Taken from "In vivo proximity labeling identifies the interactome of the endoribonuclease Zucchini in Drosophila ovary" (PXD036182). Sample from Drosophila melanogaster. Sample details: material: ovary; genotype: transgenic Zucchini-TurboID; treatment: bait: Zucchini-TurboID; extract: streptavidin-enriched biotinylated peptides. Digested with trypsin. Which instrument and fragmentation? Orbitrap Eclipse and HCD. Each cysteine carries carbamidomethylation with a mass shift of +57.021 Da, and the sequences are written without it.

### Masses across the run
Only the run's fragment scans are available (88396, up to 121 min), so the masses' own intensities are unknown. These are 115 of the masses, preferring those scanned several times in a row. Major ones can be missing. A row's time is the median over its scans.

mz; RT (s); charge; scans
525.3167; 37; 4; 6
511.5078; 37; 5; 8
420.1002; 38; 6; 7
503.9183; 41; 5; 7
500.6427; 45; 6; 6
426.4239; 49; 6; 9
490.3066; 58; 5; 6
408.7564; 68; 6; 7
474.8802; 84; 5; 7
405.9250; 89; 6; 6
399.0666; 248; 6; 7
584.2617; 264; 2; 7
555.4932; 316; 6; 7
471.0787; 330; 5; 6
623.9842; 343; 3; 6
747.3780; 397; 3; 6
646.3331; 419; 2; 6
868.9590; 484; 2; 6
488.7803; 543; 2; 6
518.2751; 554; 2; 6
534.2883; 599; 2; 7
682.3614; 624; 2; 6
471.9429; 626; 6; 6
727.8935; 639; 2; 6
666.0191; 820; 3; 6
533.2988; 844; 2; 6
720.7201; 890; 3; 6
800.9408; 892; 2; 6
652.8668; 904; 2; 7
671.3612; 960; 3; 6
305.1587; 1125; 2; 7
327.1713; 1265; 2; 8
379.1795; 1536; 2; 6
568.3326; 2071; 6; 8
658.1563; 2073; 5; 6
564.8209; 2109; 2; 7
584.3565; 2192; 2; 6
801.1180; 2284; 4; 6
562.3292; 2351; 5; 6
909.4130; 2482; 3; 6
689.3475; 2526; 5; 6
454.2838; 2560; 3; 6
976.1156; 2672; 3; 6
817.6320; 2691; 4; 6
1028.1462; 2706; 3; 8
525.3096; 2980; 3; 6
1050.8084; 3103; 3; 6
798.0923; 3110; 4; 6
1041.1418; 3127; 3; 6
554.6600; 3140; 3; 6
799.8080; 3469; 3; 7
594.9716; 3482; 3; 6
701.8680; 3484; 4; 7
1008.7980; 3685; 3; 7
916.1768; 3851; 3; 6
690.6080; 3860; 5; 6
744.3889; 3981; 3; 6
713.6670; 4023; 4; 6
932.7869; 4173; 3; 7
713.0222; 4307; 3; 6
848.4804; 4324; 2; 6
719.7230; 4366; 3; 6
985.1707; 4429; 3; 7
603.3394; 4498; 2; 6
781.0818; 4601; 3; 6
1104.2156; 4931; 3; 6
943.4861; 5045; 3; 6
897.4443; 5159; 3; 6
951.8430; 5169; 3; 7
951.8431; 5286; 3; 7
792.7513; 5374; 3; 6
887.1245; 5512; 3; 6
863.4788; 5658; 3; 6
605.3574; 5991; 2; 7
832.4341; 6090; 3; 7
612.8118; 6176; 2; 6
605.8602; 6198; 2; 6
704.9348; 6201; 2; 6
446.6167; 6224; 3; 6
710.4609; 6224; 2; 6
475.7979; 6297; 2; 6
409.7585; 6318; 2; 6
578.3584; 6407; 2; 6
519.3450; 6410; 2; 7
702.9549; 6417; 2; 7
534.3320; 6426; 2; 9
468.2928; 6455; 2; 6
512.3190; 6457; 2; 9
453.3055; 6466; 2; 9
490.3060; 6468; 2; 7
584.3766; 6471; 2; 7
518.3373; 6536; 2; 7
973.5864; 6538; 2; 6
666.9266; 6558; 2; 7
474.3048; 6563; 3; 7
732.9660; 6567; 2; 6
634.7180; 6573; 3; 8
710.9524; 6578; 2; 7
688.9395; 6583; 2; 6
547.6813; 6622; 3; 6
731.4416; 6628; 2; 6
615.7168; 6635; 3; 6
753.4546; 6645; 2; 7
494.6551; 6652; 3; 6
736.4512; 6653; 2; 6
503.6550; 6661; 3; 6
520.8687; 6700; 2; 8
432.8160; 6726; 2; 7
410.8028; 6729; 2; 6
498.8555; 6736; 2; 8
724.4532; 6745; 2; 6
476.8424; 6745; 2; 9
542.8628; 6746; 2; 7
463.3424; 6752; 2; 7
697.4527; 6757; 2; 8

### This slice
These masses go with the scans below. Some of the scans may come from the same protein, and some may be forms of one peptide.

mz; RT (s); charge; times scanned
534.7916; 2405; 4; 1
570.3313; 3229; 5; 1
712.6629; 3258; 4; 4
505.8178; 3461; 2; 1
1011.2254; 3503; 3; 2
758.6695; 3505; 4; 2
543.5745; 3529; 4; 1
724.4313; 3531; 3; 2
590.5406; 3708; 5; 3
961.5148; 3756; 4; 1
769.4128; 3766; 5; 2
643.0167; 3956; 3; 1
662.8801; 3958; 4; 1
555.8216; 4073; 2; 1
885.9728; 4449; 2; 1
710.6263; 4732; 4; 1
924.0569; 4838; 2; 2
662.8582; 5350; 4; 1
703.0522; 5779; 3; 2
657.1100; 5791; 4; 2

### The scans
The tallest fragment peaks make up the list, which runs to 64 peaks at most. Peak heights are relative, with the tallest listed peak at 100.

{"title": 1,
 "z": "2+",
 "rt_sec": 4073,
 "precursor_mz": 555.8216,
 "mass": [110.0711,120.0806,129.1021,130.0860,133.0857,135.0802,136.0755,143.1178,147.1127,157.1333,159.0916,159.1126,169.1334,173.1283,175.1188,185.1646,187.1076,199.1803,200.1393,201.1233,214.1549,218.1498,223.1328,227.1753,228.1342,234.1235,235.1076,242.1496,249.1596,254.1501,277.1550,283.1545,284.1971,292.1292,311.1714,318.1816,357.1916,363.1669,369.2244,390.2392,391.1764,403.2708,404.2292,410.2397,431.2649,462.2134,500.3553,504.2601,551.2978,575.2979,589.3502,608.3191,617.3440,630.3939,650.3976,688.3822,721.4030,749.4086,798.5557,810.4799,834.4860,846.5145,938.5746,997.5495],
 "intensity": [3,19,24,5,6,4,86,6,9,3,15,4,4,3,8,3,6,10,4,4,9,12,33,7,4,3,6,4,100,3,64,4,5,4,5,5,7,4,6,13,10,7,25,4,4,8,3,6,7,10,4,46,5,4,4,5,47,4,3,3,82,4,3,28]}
Possible sequences:
* IYLLGFWAK (0.99)
Source protein: Lysophospholipid acyltransferase 5 (nes, Q9VVX5)
Explained peaks: 120.0806 = imm. F; 129.1021 = y1-H2O; 130.0860 = y1-NH3; 136.0755 = imm. Y; 147.1127 = y1; 159.0916 = imm. W; 199.1803 = int LL-CO; 200.1393 = y2-H2O; 201.1233 = y2-NH3; 218.1498 = y2; 227.1753 = int LL; 249.1596 = a2; 277.1550 = b2; 284.1971 = int LLG; 318.1816 = int LGF; 390.2392 = b3; 391.1764 = int GFW; 404.2292 = y3; 431.2649 = int LLGF; 462.2134 = int GFWA; 504.2601 = int LGFW; 551.2978 = y4; 608.3191 = y5; 721.4030 = y6; 834.4860 = y7; 997.5495 = y8

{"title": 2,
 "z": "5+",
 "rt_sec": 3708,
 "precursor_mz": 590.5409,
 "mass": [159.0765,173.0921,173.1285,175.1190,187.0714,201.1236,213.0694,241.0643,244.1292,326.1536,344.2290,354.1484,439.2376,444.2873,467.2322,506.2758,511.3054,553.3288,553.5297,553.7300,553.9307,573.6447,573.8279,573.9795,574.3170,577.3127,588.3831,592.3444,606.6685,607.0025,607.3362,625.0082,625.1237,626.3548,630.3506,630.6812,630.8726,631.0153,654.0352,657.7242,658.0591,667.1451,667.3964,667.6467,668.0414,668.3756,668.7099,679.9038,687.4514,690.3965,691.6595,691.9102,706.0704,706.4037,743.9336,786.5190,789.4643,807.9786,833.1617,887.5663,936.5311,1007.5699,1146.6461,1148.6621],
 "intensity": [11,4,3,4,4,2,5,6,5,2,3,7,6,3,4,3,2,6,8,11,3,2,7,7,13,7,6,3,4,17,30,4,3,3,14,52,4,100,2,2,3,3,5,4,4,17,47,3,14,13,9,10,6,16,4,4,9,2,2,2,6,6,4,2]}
Possible sequences:
* DAPPAPTKSLSGIVKQVLSGDTVVIRATK (0.90)
Source protein: Staphylococcal nuclease domain-containing protein 1 (Tudor-SN, Q9W0S7)
Explained peaks: 159.0765 = a2; 187.0714 = b2; 344.2290 = y6++; 444.2873 = y8++; 553.3288 = y27^5; 553.5297 = y27^5 isotope; 553.7300 = y27^5 2nd isotope; 553.9307 = y27^5 3rd isotope; 573.8279 = y11++; 588.3831 = y5; 657.7242 = y19+++; 658.0591 = y19+++ isotope; 679.9038 = y13++; 687.4514 = y6; 743.9336 = y14++; 786.5190 = y7; 807.9786 = y15++; 833.1617 = y24+++; 887.5663 = y8; 936.5311 = b19-H2O++; 1146.6461 = y11
Probable co-eluting peptide: TAAFVLAMLSR, charge 2, m/z 590.33; its peaks: 173.0921 = b2; 175.1190 = y1; 244.1292 = b3; 506.2758 = y4; 577.3127 = y5; 690.3965 = y6; 789.4643 = y7; 1007.5699 = y9

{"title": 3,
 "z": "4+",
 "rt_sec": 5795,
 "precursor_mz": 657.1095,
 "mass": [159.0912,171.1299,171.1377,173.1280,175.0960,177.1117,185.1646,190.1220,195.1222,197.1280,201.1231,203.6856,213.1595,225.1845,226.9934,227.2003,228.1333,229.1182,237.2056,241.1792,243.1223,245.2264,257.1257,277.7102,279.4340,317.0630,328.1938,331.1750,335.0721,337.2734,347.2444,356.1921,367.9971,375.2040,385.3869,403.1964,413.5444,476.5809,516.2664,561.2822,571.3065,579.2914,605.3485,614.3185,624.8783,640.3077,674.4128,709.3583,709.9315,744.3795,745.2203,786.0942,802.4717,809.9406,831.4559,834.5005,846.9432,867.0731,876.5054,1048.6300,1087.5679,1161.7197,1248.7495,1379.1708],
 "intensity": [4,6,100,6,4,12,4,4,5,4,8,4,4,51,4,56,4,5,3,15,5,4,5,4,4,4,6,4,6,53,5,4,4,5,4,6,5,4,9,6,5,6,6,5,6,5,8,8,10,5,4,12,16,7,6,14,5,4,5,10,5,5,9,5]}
Possible sequences:
* VTSDLVEMFGQAVSLTISTVSKGKK (0.90)
Source protein: GTPase Era, mitochondrial (Dmel\CG7488, Q9VG07)
Explained peaks: 173.1280 = a2; 201.1231 = b2; 516.2664 = b5; 624.8783 = y12++; 674.4128 = y13++; 709.9315 = y14++; 744.3795 = b7; 802.4717 = y16++; 834.5005 = y8; 1048.6300 = y10; 1161.7197 = y11; 1248.7495 = y12

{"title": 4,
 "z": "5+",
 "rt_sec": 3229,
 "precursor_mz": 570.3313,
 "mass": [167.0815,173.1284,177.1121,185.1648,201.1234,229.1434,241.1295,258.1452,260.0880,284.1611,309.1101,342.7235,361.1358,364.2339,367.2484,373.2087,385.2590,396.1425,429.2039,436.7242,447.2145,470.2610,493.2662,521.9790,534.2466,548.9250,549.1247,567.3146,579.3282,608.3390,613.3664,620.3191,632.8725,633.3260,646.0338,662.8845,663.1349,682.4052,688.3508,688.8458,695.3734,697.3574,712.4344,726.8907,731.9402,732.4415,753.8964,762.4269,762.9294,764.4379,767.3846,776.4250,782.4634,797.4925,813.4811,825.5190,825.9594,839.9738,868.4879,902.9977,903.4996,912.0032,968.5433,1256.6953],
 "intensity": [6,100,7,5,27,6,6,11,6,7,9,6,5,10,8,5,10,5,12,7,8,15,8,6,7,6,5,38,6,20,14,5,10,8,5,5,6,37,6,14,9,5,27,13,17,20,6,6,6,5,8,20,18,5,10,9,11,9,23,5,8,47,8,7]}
Possible sequences:
* SLSGIVKQVLSGDTVVIRATKGAPPPEK (0.99)
Source protein: Staphylococcal nuclease domain-containing protein 1 (Tudor-SN, Q9W0S7)
Explained peaks: 173.1284 = a2; 201.1234 = b2; 258.1452 = y2-H2O; 260.0880 = int SGD; 284.1611 = y5++; 361.1358 = int SGDT; 373.2087 = y3; 470.2610 = y4; 521.9790 = y15+++; 567.3146 = y5; 579.3282 = y17+++; 608.3390 = y18+++; 632.8725 = y12++; 646.0338 = y19+++; 682.4052 = y13++; 695.3734 = y7; 731.9402 = y14++; 732.4415 = y14++ isotope; 764.4379 = y22+++; 782.4634 = y15++; 813.4811 = b8; 839.9738 = y16++; 868.4879 = y17++; 902.9977 = y18-H2O++; 903.4996 = y18-NH3++; 912.0032 = y18++; 968.5433 = y19++

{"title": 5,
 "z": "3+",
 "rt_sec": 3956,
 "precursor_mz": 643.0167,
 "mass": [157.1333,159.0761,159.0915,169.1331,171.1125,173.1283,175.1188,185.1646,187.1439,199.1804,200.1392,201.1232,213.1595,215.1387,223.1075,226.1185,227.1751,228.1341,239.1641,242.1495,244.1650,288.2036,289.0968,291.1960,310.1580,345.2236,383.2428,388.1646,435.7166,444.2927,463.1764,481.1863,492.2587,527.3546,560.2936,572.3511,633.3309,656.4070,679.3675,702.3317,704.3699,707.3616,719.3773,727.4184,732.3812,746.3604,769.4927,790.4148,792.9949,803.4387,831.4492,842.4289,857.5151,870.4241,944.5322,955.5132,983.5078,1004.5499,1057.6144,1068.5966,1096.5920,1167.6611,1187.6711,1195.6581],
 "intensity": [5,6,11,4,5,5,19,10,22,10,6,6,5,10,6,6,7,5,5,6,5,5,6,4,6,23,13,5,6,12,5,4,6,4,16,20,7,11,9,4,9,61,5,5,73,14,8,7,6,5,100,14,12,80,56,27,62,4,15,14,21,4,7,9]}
Possible sequences:
* RFGAGAFYLIVCQVGLR (0.99)
Source protein: Lysophospholipid acyltransferase 5 (nes, Q9VVX5)
Explained peaks: 171.1125 = int GL; 175.1188 = y1; 185.1646 = int IV-CO; 199.1804 = int LI-CO; 200.1392 = int QV-CO; 213.1595 = int IV; 227.1751 = int LI; 228.1341 = int QV; 288.2036 = y2; 289.0968 = int CQ; 345.2236 = y3; 388.1646 = int VCQ; 435.7166 = b8++; 444.2927 = y4; 492.2587 = b9++; 560.2936 = b6; 572.3511 = y5; 679.3675 = a7; 707.3616 = b7; 732.3812 = y6; 831.4492 = y7; 842.4289 = a8; 870.4241 = b8; 944.5322 = y8; 955.5132 = a9; 983.5078 = b9; 1057.6144 = y9; 1068.5966 = a10; 1096.5920 = b10; 1167.6611 = a11; 1195.6581 = b11

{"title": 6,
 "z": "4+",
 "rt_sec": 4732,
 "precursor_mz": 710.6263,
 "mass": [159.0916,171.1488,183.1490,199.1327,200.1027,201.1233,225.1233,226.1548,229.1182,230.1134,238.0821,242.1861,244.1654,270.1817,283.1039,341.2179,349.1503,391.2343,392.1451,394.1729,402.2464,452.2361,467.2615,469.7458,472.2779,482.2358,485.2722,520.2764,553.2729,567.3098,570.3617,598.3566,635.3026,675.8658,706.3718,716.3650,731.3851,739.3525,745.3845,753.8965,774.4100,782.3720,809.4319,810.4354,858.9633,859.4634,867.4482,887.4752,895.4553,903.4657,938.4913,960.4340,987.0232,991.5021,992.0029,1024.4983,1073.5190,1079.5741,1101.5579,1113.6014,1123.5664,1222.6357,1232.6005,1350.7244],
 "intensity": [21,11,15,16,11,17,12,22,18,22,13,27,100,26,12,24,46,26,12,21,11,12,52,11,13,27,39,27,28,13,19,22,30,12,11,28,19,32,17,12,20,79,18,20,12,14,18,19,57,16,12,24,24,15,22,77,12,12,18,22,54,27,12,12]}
Possible sequences: unassigned

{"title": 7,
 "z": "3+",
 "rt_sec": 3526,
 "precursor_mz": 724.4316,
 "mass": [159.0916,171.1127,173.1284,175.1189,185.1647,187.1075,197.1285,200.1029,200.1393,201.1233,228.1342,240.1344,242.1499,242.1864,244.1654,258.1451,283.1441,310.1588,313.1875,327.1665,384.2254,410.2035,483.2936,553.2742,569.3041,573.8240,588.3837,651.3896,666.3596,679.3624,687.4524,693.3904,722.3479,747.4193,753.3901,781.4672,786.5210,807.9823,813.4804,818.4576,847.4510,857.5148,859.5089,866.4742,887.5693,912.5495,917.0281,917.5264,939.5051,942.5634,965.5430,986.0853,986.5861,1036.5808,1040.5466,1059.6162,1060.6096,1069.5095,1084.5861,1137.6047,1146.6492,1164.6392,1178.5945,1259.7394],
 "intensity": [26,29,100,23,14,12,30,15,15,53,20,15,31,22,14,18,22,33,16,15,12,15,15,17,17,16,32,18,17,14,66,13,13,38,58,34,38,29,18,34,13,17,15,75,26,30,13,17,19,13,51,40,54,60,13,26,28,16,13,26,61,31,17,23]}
Against scan 4, this peptide measures about 676.35 Da lighter. Recurring here: that scan's b2 and b8. Shifted by that mass, divided by the ion's charge: scan 4's y18++ to 573.8240 (y11++ here).
Possible sequences:
* SLSGIVKQVLSGDTVVIRATK (0.99)
Source protein: Staphylococcal nuclease domain-containing protein 1 (Tudor-SN, Q9W0S7)
Explained peaks: 173.1284 = a2; 201.1233 = b2; 240.1344 = int LSG-H2O; 258.1451 = int LSG; 327.1665 = b4-H2O; 573.8240 = y11++; 588.3837 = y5; 687.4524 = y6; 693.3904 = b14++; 786.5210 = y7; 807.9823 = y15++; 813.4804 = b8; 857.5148 = y16++; 887.5693 = y8; 912.5495 = b9; 942.5634 = y18++; 986.0853 = y19++; 986.5861 = y19++ isotope; 1059.6162 = y10; 1146.6492 = y11; 1259.7394 = y12

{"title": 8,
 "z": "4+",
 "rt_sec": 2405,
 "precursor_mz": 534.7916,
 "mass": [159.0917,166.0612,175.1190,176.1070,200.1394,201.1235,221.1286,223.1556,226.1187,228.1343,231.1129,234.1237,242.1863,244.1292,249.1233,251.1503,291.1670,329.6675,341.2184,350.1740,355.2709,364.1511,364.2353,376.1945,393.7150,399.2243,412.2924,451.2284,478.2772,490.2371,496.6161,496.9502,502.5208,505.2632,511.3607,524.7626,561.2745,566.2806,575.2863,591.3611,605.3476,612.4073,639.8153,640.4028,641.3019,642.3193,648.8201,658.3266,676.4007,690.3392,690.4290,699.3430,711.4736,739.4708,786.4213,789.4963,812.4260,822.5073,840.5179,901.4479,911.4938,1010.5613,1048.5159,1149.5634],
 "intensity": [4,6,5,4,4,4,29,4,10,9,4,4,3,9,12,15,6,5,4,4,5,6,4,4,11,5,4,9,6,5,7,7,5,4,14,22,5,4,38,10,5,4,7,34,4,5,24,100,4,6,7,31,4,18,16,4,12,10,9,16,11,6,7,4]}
Possible sequences:
* KLIGVEVTFTFDKPANSNR (0.99)
Source protein: Staphylococcal nuclease domain-containing protein 1 (Tudor-SN, Q9W0S7)
Explained peaks: 175.1190 = y1; 201.1235 = int VT; 221.1286 = int TF-CO; 231.1129 = int TF-H2O; 242.1863 = b2; 244.1292 = int DK; 249.1233 = int TF; 329.6675 = y6++; 350.1740 = y9+++; 355.2709 = b3; 364.1511 = int TFD; 376.1945 = y3; 393.7150 = y7++; 399.2243 = int IGVE; 412.2924 = b4; 451.2284 = y8++; 490.2371 = y4; 511.3607 = b5; 524.7626 = y9++; 561.2745 = y5; 566.2806 = y10-H2O++; 575.2863 = y10++; 612.4073 = a6; 639.8153 = y11-H2O++; 640.4028 = b6; 641.3019 = y6-NH3; 648.8201 = y11++; 658.3266 = y6; 690.3392 = y12-H2O++; 699.3430 = y12++; 711.4736 = a7; 739.4708 = b7; 786.4213 = y7; 822.5073 = b8-H2O; 840.5179 = b8; 901.4479 = y8; 1048.5159 = y9; 1149.5634 = y10

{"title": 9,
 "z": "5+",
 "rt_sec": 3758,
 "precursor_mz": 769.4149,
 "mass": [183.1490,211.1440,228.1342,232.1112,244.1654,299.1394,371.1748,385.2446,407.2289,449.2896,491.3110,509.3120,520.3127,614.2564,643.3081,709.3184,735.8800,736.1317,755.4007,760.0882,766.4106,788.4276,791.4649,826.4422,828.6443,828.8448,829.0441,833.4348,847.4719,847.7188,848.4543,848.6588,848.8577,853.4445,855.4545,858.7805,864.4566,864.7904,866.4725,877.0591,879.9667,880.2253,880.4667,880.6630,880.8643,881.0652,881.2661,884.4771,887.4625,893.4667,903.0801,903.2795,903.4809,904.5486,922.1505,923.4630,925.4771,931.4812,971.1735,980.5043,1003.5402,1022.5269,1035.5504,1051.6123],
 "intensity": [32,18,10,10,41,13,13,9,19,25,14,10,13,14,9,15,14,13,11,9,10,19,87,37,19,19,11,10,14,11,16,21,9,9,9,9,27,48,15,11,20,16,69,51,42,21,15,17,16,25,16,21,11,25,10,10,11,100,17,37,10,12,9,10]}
Possible sequences:
* YYVETRLLQRDVEIRLESVNNSNFIGTILYPK (0.90)
Source protein: Staphylococcal nuclease domain-containing protein 1 (Tudor-SN, Q9W0S7)
Explained peaks: 244.1654 = y2; 299.1394 = a2; 385.2446 = int IGTI; 407.2289 = y3; 520.3127 = y4; 755.4007 = b18+++; 788.4276 = b19+++; 791.4649 = y7; 826.4422 = b20+++; 833.4348 = b13++; 864.4566 = b21+++; 864.7904 = b21+++ isotope; 893.4667 = b22+++; 904.5486 = y8; 925.4771 = b7; 931.4812 = b23+++; 980.5043 = b24+++; 1051.6123 = y9

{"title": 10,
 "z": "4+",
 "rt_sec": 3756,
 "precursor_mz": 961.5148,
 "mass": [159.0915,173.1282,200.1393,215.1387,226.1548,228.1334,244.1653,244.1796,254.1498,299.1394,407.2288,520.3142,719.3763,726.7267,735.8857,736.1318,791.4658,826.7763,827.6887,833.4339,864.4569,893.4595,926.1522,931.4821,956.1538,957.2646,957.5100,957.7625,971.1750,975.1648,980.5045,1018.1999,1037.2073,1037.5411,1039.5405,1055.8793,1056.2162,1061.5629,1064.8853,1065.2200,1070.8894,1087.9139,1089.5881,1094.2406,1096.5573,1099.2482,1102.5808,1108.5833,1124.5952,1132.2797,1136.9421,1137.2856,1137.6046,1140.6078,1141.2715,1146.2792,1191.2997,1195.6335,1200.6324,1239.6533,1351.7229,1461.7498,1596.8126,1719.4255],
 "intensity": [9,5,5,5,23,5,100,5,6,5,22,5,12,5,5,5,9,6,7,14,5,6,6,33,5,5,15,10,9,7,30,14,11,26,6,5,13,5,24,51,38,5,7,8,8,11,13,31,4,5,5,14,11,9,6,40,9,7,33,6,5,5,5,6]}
Same neutral mass as scan 9, at another charge and at about the same time. Recurring here: scan 9's b21+++, b22+++, b23+++, b24+++, y2, y3, y4 and y7.
Possible sequences:
* YYVETRLLQRDVEIRLESVNNSNFIGTILYPK (0.90)
Source protein: Staphylococcal nuclease domain-containing protein 1 (Tudor-SN, Q9W0S7)
Explained peaks: 215.1387 = int TI; 226.1548 = y2-H2O; 244.1653 = y2; 299.1394 = a2; 407.2288 = y3; 520.3142 = y4; 719.3763 = b11++; 791.4658 = y7; 833.4339 = b13++; 864.4569 = b21+++; 893.4595 = b22+++; 931.4821 = b23+++; 957.2646 = p-NH3++++; 957.5100 = p-NH3++++ isotope; 957.7625 = p-NH3++++ 2nd isotope; 980.5045 = b24+++; 1018.1999 = b25+++; 1037.2073 = b26+++; 1037.5411 = b26+++ isotope; 1070.8894 = b27+++; 1108.5833 = b28+++; 1146.2792 = b29+++; 1200.6324 = b30+++; 1461.7498 = b24-NH3++; 1596.8126 = b27-H2O++

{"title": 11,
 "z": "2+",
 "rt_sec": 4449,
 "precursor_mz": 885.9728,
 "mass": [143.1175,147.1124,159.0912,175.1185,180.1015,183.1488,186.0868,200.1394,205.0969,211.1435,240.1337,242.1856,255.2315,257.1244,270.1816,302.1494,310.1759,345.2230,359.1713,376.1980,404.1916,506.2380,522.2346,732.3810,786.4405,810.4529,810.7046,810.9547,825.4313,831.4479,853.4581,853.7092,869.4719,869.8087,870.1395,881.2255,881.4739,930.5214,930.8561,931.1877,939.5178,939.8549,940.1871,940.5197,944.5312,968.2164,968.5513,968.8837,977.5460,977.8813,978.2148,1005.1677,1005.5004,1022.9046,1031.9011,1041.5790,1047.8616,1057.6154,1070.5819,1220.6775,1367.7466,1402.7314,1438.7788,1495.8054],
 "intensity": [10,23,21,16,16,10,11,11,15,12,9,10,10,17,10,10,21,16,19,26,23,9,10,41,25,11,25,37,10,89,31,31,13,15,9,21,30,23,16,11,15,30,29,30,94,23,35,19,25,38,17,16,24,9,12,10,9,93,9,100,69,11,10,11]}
Compared with scan 5, this peptide measures about 156.10 Da lighter. The peaks in common include that scan's y1, y3, y6, y7, y8 and y9. Shifted by that mass: that scan's b6 to 404.1916 (b5 here).
Possible sequences:
* FGAGAFYLIVCQVGLR (0.99)
Source protein: Lysophospholipid acyltransferase 5 (nes, Q9VVX5)
Explained peaks: 175.1185 = y1; 186.0868 = int GAG; 205.0969 = b2; 257.1244 = int GAGA; 270.1816 = int VGL; 345.2230 = y3; 376.1980 = a5; 404.1916 = b5; 732.3810 = y6; 831.4479 = y7; 944.5312 = y8; 1057.6154 = y9; 1220.6775 = y10; 1367.7466 = y11; 1438.7788 = y12; 1495.8054 = y13

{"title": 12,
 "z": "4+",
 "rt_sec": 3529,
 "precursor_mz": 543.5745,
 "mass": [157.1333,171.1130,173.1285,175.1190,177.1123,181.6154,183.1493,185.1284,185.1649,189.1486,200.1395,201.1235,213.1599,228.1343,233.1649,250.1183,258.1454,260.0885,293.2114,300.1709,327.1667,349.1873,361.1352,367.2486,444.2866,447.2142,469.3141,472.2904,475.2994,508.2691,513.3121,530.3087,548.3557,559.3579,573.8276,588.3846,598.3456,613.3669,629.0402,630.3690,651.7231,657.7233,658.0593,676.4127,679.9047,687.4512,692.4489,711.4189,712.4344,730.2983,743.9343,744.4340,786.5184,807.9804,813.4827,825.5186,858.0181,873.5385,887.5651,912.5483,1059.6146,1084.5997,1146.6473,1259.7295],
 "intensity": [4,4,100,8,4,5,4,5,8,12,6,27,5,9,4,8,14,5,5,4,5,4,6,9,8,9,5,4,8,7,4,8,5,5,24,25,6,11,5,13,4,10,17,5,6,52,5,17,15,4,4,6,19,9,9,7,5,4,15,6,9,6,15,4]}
The same neutral mass as scan 7, in a different charge state and at about the same time. Recurring here: scan 7's y6, y7, y8, y10, y11, y11++, y12 and y15++.
Possible sequences:
* SLSGIVKQVLSGDTVVIRATK (0.99)
Source protein: Staphylococcal nuclease domain-containing protein 1 (Tudor-SN, Q9W0S7)
Explained peaks: 171.1130 = int GI; 173.1285 = a2; 185.1649 = int IV-CO; 200.1395 = int QV-CO; 201.1235 = b2; 213.1599 = int IV; 228.1343 = int QV; 258.1454 = int LSG; 260.0885 = int SGD; 327.1667 = b4-H2O; 361.1352 = int SGDT; 444.2866 = y8++; 469.3141 = int IVKQ; 475.2994 = y4; 530.3087 = y10++; 573.8276 = y11++; 588.3846 = y5; 630.3690 = y12++; 657.7233 = y19+++; 658.0593 = y19+++ isotope; 679.9047 = y13++; 687.4512 = y6; 743.9343 = y14++; 744.4340 = y14++ isotope; 786.5184 = y7; 807.9804 = y15++; 813.4827 = b8; 887.5651 = y8; 912.5483 = b9; 1059.6146 = y10; 1146.6473 = y11; 1259.7295 = y12

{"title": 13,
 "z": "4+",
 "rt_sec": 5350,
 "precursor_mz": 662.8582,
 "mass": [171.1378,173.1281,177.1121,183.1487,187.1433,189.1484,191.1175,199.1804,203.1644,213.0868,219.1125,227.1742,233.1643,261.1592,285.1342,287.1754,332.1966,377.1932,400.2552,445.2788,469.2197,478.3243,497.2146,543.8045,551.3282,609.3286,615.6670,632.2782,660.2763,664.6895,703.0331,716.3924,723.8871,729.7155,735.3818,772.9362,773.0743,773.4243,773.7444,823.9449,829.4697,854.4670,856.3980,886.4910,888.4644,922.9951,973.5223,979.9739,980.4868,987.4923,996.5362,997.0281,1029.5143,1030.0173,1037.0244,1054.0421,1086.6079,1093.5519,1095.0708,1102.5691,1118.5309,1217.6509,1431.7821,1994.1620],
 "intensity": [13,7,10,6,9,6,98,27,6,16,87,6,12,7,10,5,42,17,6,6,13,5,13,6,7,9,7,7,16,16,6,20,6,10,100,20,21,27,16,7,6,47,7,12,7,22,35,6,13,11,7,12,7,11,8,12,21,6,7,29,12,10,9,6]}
Possible sequences:
* AFLLPDFHYITLMISGIRCPGVK (0.99)
Source protein: Staphylococcal nuclease domain-containing protein 1 (Tudor-SN, Q9W0S7)
Explained peaks: 191.1175 = a2; 199.1804 = int LL-CO; 213.0868 = int PD; 219.1125 = b2; 227.1742 = int LL; 233.1643 = int FL-CO; 261.1592 = int FL; 285.1342 = int FH; 332.1966 = b3; 400.2552 = y4; 445.2788 = b4; 497.2146 = int PDFH; 543.8045 = y10++; 615.6670 = y16+++; 660.2763 = int PDFHY; 664.6895 = y17+++; 703.0331 = y18+++; 716.3924 = y6; 735.3818 = y19+++; 772.9362 = y14++; 773.0743 = y20+++; 829.4697 = y7; 854.4670 = y15++; 886.4910 = y8; 922.9951 = y16++; 973.5223 = y9; 996.5362 = y17++; 1054.0421 = y18++; 1086.6079 = y10; 1102.5691 = y19++

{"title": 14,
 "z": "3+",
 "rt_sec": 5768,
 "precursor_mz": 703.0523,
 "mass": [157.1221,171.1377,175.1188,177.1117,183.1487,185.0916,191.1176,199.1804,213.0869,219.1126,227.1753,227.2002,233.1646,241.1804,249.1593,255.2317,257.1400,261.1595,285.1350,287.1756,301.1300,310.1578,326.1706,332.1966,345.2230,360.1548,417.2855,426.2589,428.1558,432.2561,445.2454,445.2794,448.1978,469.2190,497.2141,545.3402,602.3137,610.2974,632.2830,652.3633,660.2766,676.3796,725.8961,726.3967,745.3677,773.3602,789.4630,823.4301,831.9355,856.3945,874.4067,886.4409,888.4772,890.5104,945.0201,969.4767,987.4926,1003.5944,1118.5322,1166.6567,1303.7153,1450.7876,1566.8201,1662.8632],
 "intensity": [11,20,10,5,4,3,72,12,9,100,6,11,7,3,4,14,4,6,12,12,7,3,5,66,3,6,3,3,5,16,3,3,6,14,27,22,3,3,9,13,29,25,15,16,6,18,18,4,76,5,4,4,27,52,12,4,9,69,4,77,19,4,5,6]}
Against scan 13, the neutral mass is about 541.27 Da lighter. The peaks in common include that scan's b2, b3 and b4. Moved by the same mass, divided by the ion's charge: that scan's y6 to 175.1188 (y1 here), y8 to 345.2230 (y3 here), y9 to 432.2561 (y4 here), y10 to 545.3402 (y5 here), y16++ to 652.3633 (y11++ here).
Possible sequences:
* AFLLPDFHYITLMISGIR (0.99)
Source protein: Staphylococcal nuclease domain-containing protein 1 (Tudor-SN, Q9W0S7)
Explained peaks: 175.1188 = y1; 185.0916 = int PD-CO; 191.1176 = a2; 199.1804 = int LL-CO; 213.0869 = int PD; 219.1126 = b2; 227.1753 = int LL; 233.1646 = int FL-CO; 257.1400 = int FH-CO; 261.1595 = int FL; 285.1350 = int FH; 301.1300 = int HY; 326.1706 = int LPD; 332.1966 = b3; 345.2230 = y3; 360.1548 = int PDF; 417.2855 = a4; 432.2561 = y4; 445.2454 = int LMIS; 445.2794 = b4; 448.1978 = int FHY; 497.2141 = int PDFH; 545.3402 = y5; 652.3633 = y11++; 660.2766 = int PDFHY; 676.3796 = y6; 725.8961 = y12++; 726.3967 = y12++ isotope; 773.3602 = int PDFHYI; 789.4630 = y7; 823.4301 = y14-NH3++; 831.9355 = y14++; 888.4772 = y15++; 890.5104 = y8; 945.0201 = y16++; 1003.5944 = y9; 1166.6567 = y10; 1303.7153 = y11; 1450.7876 = y12; 1662.8632 = y14

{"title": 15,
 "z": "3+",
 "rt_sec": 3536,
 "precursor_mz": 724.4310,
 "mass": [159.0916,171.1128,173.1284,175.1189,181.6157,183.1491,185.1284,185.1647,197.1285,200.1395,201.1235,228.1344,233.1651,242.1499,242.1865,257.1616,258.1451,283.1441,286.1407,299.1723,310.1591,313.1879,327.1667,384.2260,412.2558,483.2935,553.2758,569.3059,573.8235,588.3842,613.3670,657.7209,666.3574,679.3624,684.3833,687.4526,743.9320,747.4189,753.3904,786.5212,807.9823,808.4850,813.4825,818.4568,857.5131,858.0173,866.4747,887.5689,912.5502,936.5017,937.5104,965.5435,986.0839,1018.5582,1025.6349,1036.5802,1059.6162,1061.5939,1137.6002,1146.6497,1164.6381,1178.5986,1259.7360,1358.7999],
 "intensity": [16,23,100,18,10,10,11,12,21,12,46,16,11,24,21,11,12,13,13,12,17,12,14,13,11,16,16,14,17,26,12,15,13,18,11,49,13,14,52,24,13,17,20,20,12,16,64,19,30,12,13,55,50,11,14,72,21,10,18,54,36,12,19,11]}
Same precursor as scan 7 and at about the same time. Recurring here: that scan's y8, y10, y11, y11++, y12, y15++, y16++ and y19++.
Possible sequences:
* SLSGIVKQVLSGDTVVIRATK (0.99)
Source protein: Staphylococcal nuclease domain-containing protein 1 (Tudor-SN, Q9W0S7)
Explained peaks: 173.1284 = a2; 201.1235 = b2; 258.1451 = int LSG; 327.1667 = b4-H2O; 573.8235 = y11++; 588.3842 = y5; 657.7209 = y19+++; 684.3833 = b14-H2O++; 687.4526 = y6; 743.9320 = y14++; 786.5212 = y7; 807.9823 = y15++; 808.4850 = y15++ isotope; 813.4825 = b8; 857.5131 = y16++; 858.0173 = y16++ isotope; 887.5689 = y8; 912.5502 = b9; 986.0839 = y19++; 1025.6349 = b10; 1059.6162 = y10; 1146.6497 = y11; 1259.7360 = y12; 1358.7999 = y13

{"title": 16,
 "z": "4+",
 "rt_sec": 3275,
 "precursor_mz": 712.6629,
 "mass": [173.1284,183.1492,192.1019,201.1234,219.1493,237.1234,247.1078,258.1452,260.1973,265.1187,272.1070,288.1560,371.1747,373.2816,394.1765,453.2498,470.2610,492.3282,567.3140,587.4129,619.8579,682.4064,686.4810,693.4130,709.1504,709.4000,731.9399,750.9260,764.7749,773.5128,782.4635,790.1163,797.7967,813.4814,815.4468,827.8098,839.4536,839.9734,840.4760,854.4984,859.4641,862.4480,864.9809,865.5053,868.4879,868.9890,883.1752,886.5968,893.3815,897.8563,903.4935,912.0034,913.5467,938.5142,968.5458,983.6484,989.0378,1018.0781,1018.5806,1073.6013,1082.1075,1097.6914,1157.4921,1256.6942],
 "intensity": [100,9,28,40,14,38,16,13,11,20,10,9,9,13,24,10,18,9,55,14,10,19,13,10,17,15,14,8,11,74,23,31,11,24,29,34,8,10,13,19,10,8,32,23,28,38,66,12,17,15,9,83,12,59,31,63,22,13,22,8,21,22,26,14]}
The same neutral mass as scan 4, at another charge. Shared peaks include that scan's y5, y13++, y14++, y15++, y16++, y17++, y18++ and y19++.
Possible sequences:
* SLSGIVKQVLSGDTVVIRATKGAPPPEK (0.90)
Source protein: Staphylococcal nuclease domain-containing protein 1 (Tudor-SN, Q9W0S7)
Explained peaks: 173.1284 = a2; 201.1234 = b2; 258.1452 = y2-H2O; 288.1560 = b3; 470.2610 = y4; 567.3140 = y5; 682.4064 = y13++; 731.9399 = y14++; 782.4635 = y15++; 813.4814 = b8; 839.9734 = y16++; 840.4760 = b17-NH3++; 868.4879 = y17++; 868.9890 = y17++ isotope; 883.1752 = y26+++; 903.4935 = y18-NH3++; 912.0034 = y18++; 968.5458 = y19++; 1018.0781 = y20++; 1018.5806 = y20++ isotope; 1073.6013 = y21-NH3++; 1082.1075 = y21++

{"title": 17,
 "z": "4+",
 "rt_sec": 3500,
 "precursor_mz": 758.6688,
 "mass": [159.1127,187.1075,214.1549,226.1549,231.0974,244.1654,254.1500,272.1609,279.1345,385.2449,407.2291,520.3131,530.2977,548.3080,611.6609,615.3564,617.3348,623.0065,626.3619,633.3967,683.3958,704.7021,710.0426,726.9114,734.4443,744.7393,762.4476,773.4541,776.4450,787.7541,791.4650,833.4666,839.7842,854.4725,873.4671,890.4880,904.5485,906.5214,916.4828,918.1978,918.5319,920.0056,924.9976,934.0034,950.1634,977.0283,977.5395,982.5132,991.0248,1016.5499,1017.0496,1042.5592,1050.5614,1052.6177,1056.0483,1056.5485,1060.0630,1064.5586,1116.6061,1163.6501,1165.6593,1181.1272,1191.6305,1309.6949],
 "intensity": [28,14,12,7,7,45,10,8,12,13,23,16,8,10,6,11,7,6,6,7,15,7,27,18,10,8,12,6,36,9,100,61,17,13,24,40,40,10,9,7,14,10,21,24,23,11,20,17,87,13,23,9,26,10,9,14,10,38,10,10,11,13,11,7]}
Against scan 10, this peptide measures about 811.38 Da lighter. The peaks in common include scan 10's y2, y3, y4 and y7. Moved by the same mass, divided by the ion's charge: that scan's b22+++ to 623.0065 (b16+++ here), b24+++ to 710.0426 (b18+++ here).
Possible sequences:
* LLQRDVEIRLESVNNSNFIGTILYPK (0.99)
Source protein: Staphylococcal nuclease domain-containing protein 1 (Tudor-SN, Q9W0S7)
Explained peaks: 159.1127 = int SV-CO; 187.1075 = int SV; 226.1549 = y2-H2O; 244.1654 = y2; 254.1500 = int IGT-H2O; 272.1609 = int IGT; 385.2449 = int IGTI; 407.2291 = y3; 520.3131 = y4; 623.0065 = b16+++; 626.3619 = b5; 633.3967 = y5; 683.3958 = b11++; 710.0426 = b18+++; 726.9114 = b12++; 734.4443 = y6; 773.4541 = y7-H2O; 776.4450 = b13++; 791.4650 = y7; 833.4666 = b14++; 854.4725 = b7; 890.4880 = b15++; 904.5485 = y8; 924.9976 = b16-H2O++; 934.0034 = b16++; 982.5132 = b17-NH3++; 991.0248 = b17++; 1056.0483 = b18-NH3++; 1056.5485 = b18-NH3++ isotope; 1064.5586 = b18++; 1165.6593 = y10; 1191.6305 = b21-NH3++

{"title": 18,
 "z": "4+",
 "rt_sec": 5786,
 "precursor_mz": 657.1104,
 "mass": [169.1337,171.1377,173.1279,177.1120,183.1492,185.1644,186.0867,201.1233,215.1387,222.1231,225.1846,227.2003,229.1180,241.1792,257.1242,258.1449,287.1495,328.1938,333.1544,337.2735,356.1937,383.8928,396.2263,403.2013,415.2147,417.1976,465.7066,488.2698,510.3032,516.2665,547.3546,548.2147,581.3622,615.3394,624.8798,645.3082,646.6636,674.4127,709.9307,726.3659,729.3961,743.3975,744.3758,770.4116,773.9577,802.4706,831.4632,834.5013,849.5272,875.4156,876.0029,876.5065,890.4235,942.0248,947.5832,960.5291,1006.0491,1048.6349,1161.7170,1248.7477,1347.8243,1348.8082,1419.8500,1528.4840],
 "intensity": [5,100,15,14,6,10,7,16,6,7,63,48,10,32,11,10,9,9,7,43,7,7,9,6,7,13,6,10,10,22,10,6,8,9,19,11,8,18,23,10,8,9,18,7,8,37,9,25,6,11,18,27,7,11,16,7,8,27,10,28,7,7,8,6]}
The same precursor as scan 3 and at about the same time. Shared peaks include that scan's y8, y10, y11, y12, y12++, y13++, y14++ and y16++.
Possible sequences:
* VTSDLVEMFGQAVSLTISTVSKGKK (0.99)
Source protein: GTPase Era, mitochondrial (Dmel\CG7488, Q9VG07)
Explained peaks: 173.1279 = a2; 201.1233 = b2; 257.1242 = int GQA; 258.1449 = int AVS; 333.1544 = int FGQ; 356.1937 = int GQAV; 415.2147 = int SDLV; 417.1976 = int TSDL; 488.2698 = a5; 516.2665 = b5; 547.3546 = y5; 581.3622 = y11++; 615.3394 = b6; 624.8798 = y12++; 674.4127 = y13++; 709.9307 = y14++; 726.3659 = b7-H2O; 744.3758 = b7; 773.9577 = y15++; 802.4706 = y16++; 834.5013 = y8; 875.4156 = b8; 876.0029 = y17++; 876.5065 = y17++ isotope; 947.5832 = y9; 1006.0491 = y19++; 1048.6349 = y10; 1161.7170 = y11; 1248.7477 = y12; 1347.8243 = y13

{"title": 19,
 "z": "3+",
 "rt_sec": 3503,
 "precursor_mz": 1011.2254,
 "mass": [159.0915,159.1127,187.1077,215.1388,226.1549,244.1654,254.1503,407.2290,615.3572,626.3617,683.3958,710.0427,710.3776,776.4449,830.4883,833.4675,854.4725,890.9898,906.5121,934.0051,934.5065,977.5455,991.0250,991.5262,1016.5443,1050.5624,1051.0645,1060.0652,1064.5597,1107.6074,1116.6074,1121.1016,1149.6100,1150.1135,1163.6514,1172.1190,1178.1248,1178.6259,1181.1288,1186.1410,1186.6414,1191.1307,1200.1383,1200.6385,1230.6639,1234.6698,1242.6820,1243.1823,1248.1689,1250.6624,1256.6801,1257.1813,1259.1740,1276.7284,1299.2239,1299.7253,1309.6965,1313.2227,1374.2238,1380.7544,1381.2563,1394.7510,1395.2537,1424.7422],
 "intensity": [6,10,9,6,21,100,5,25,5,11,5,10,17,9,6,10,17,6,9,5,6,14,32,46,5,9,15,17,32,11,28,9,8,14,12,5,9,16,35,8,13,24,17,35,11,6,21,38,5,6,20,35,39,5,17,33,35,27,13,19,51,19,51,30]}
Same neutral mass as scan 17, at another charge and at about the same time. The peaks in common include that scan's b11++, b13++, b14++, b16++, b17++, b18++, y2 and y3.
Possible sequences:
* LLQRDVEIRLESVNNSNFIGTILYPK (0.99)
Source protein: Staphylococcal nuclease domain-containing protein 1 (Tudor-SN, Q9W0S7)
Explained peaks: 226.1549 = y2-H2O; 244.1654 = y2; 407.2290 = y3; 626.3617 = b5; 683.3958 = b11++; 776.4449 = b13++; 833.4675 = b14++; 854.4725 = b7; 934.0051 = b16++; 934.5065 = b16++ isotope; 991.0250 = b17++; 991.5262 = b17++ isotope; 1064.5597 = b18++; 1121.1016 = b19++; 1149.6100 = b20++; 1150.1135 = b20++ isotope; 1191.1307 = b21-H2O++; 1200.1383 = b21++; 1200.6385 = b21++ isotope; 1248.1689 = b22-NH3++; 1256.6801 = b22++; 1257.1813 = b22++ isotope; 1313.2227 = b23++; 1394.7510 = b24++; 1395.2537 = b24++ isotope
Probable co-eluting peptide: SVTETGVELSNEERNLLSVAYKNVVGAR, charge 3, m/z 1012.20; its peaks: 187.1077 = b2; 615.3572 = y6; 906.5121 = y8; 977.5455 = y9; 1163.6514 = y11; 1276.7284 = y12

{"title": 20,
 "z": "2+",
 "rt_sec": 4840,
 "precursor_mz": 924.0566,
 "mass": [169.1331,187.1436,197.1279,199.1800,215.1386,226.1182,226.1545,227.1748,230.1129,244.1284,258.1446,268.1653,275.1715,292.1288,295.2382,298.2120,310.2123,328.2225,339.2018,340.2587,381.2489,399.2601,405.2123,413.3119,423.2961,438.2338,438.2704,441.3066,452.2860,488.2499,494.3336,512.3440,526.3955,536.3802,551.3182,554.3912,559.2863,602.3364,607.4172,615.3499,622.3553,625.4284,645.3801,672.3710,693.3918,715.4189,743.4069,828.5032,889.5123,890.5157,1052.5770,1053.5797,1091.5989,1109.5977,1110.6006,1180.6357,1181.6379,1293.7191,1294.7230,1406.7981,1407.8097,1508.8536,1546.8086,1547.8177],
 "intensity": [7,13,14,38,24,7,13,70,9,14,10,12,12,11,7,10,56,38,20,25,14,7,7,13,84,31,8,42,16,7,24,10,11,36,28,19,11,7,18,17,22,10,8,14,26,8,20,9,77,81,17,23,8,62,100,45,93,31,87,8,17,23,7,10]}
Possible sequences:
* LLLTILAGYPVAALYQK (0.99)
Source protein: Lysophospholipid acyltransferase 5 (nes, Q9VVX5)
Explained peaks: 169.1331 = int PV-CO; 187.1436 = int LT-CO; 197.1279 = int PV; 199.1800 = a2; 215.1386 = int LT; 227.1748 = b2; 258.1446 = y2-NH3; 268.1653 = int PVA; 275.1715 = y2; 292.1288 = int YQ; 298.2120 = int ILA; 310.2123 = int LLT-H2O; 328.2225 = int LLT; 339.2018 = int PVAA; 340.2587 = b3; 399.2601 = int TILA; 405.2123 = int LYQ; 413.3119 = a4; 423.2961 = b4-H2O; 438.2338 = y3; 441.3066 = b4; 452.2860 = int PVAAL; 526.3955 = a5; 536.3802 = b5-H2O; 551.3182 = y4; 554.3912 = b5; 615.3499 = int PVAALY; 622.3553 = y5; 693.3918 = y6; 889.5123 = y8; 890.5157 = y8 isotope; 1052.5770 = y9; 1109.5977 = y10; 1180.6357 = y11; 1293.7191 = y12; 1406.7981 = y13

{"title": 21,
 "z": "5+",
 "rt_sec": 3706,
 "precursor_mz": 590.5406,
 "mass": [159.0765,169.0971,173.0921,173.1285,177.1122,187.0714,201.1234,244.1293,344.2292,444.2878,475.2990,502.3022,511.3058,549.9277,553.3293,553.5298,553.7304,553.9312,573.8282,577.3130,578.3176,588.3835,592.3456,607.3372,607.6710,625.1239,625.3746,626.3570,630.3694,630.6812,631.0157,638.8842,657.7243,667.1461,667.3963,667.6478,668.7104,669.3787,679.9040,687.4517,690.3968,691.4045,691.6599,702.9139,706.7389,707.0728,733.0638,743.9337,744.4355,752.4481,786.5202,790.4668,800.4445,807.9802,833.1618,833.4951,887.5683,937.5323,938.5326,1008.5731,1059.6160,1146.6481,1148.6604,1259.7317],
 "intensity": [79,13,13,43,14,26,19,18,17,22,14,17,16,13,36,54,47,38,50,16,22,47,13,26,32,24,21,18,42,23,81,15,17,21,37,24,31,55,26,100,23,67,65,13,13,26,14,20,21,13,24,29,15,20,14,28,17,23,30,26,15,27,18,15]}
Same precursor as scan 2 and at about the same time. The peaks in common include that scan's y11, y11++, y13++, y14++, y15++, y19+++, y24+++ and y27^5.
Possible sequences:
* DAPPAPTKSLSGIVKQVLSGDTVVIRATK (0.99)
Source protein: Staphylococcal nuclease domain-containing protein 1 (Tudor-SN, Q9W0S7)
Explained peaks: 159.0765 = a2; 187.0714 = b2; 344.2292 = y6++; 444.2878 = y8++; 475.2990 = y4; 553.3293 = y27^5; 553.5298 = y27^5 isotope; 553.7304 = y27^5 2nd isotope; 553.9312 = y27^5 3rd isotope; 573.8282 = y11++; 588.3835 = y5; 592.3456 = int PPAPTK; 630.3694 = y12++; 657.7243 = y19+++; 679.9040 = y13++; 687.4517 = y6; 743.9337 = y14++; 744.4355 = y14++ isotope; 786.5202 = y7; 807.9802 = y15++; 833.1618 = y24+++; 833.4951 = y24+++ isotope; 887.5683 = y8; 1059.6160 = y10; 1146.6481 = y11; 1259.7317 = y12

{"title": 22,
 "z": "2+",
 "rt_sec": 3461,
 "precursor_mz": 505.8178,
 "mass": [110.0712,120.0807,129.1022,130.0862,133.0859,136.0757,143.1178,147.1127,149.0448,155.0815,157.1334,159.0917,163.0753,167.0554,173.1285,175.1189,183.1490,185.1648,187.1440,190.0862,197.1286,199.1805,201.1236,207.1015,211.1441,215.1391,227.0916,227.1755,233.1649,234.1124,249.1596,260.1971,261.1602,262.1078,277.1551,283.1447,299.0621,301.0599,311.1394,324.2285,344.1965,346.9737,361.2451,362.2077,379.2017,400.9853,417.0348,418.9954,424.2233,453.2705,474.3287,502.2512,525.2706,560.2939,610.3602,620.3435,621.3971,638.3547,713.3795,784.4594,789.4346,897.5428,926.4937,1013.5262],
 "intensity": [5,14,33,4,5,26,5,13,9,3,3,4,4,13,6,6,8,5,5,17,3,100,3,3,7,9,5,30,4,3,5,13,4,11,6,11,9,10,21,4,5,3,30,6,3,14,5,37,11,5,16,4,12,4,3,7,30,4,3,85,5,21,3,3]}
Possible sequences:
* LLYFITLK (0.99)
Source protein: Lysophospholipid acyltransferase 5 (nes, Q9VVX5)
Explained peaks: 120.0807 = imm. F; 129.1022 = y1-H2O; 130.0862 = y1-NH3; 136.0757 = imm. Y; 147.1127 = y1; 187.1440 = int IT-CO; 197.1286 = int IT-H2O; 199.1805 = a2; 215.1391 = int IT; 227.1755 = b2; 233.1649 = int FI-CO; 249.1596 = int LY-CO; 260.1971 = y2; 261.1602 = int FI; 277.1551 = int LY; 283.1447 = int YF-CO; 311.1394 = int YF; 344.1965 = int FIT-H2O; 361.2451 = y3; 362.2077 = int FIT; 424.2233 = int LYF; 474.3287 = y4; 525.2706 = int YFIT; 621.3971 = y5; 784.4594 = y6; 897.5428 = y7

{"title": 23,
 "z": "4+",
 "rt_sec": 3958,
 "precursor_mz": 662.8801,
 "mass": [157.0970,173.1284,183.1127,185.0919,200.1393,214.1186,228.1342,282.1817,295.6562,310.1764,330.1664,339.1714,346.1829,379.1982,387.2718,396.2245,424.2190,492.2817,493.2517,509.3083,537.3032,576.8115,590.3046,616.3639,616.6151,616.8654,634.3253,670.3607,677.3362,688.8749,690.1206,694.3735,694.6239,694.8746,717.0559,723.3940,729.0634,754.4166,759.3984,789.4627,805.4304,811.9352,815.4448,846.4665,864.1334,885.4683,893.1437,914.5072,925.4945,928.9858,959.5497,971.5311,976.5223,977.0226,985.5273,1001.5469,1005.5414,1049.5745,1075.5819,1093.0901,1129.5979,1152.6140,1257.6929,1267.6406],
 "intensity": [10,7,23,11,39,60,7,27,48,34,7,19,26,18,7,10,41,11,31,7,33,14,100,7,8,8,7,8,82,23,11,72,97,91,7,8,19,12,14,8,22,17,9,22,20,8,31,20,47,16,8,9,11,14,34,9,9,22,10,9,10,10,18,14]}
Against scan 21, the neutral mass is about 300.18 Da lighter. Shifted by that mass: scan 21's y6 to 387.2718 (y3 here), y11 to 846.4665 (y8 here), y12 to 959.5497 (y9 here).
Possible sequences:
* DAPPAPTKSLSGIVKQVLSGDTVVIR (0.60)
Source protein: Staphylococcal nuclease domain-containing protein 1 (Tudor-SN, Q9W0S7), if the peptide is right
Explained peaks: 387.2718 = y3; 424.2190 = b9-H2O++; 616.3639 = y24++++; 616.6151 = y24++++ isotope; 616.8654 = y24++++ 2nd isotope; 723.3940 = b15-NH3++; 846.4665 = y8; 959.5497 = y9

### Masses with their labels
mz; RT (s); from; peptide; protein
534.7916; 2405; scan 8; KLIGVEVTFTFDKPANSNR; Tudor-SN
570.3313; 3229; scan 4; SLSGIVKQVLSGDTVVIRATKGAPPPEK; Tudor-SN
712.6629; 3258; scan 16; SLSGIVKQVLSGDTVVIRATKGAPPPEK; Tudor-SN
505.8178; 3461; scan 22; LLYFITLK; nes
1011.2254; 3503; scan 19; LLQRDVEIRLESVNNSNFIGTILYPK; Tudor-SN
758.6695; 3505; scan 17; LLQRDVEIRLESVNNSNFIGTILYPK; Tudor-SN
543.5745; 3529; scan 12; SLSGIVKQVLSGDTVVIRATK; Tudor-SN
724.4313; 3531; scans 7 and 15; SLSGIVKQVLSGDTVVIRATK; Tudor-SN
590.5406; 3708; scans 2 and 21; DAPPAPTKSLSGIVKQVLSGDTVVIRATK; Tudor-SN
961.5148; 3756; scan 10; YYVETRLLQRDVEIRLESVNNSNFIGTILYPK; Tudor-SN
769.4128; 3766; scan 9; YYVETRLLQRDVEIRLESVNNSNFIGTILYPK; Tudor-SN
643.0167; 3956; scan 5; RFGAGAFYLIVCQVGLR; nes
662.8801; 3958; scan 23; DAPPAPTKSLSGIVKQVLSGDTVVIR (uncertain); Tudor-SN, if the peptide is right
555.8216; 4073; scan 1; IYLLGFWAK; nes
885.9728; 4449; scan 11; FGAGAFYLIVCQVGLR; nes
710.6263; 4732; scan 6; no label; -
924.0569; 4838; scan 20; LLLTILAGYPVAALYQK; nes
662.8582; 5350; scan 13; AFLLPDFHYITLMISGIRCPGVK; Tudor-SN
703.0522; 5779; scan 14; AFLLPDFHYITLMISGIR; Tudor-SN
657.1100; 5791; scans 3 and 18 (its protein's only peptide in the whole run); VTSDLVEMFGQAVSLTISTVSKGKK; GTPase Era, mitochondrial (Q9VG07) (rests on one peptide)

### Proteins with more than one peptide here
- Scans 1, 5, 11, 20 and 22: 5 peptides of Lysophospholipid acyltransferase 5 (nes, Q9VVX5). These scans cover residues 30-46, 217-233, 254-262 and 405-412 of its 497 residues.
- Scans 2, 4, 7, 8, 9, 10, 12, 13, 14, 15, 16, 17, 19 and 21: 8 peptides of Staphylococcal nuclease domain-containing protein 1 (Tudor-SN, Q9W0S7). These scans cover residues 16-51, 90-108, 212-234 and 255-286 of its 926 residues. Scan 23 may belong here too.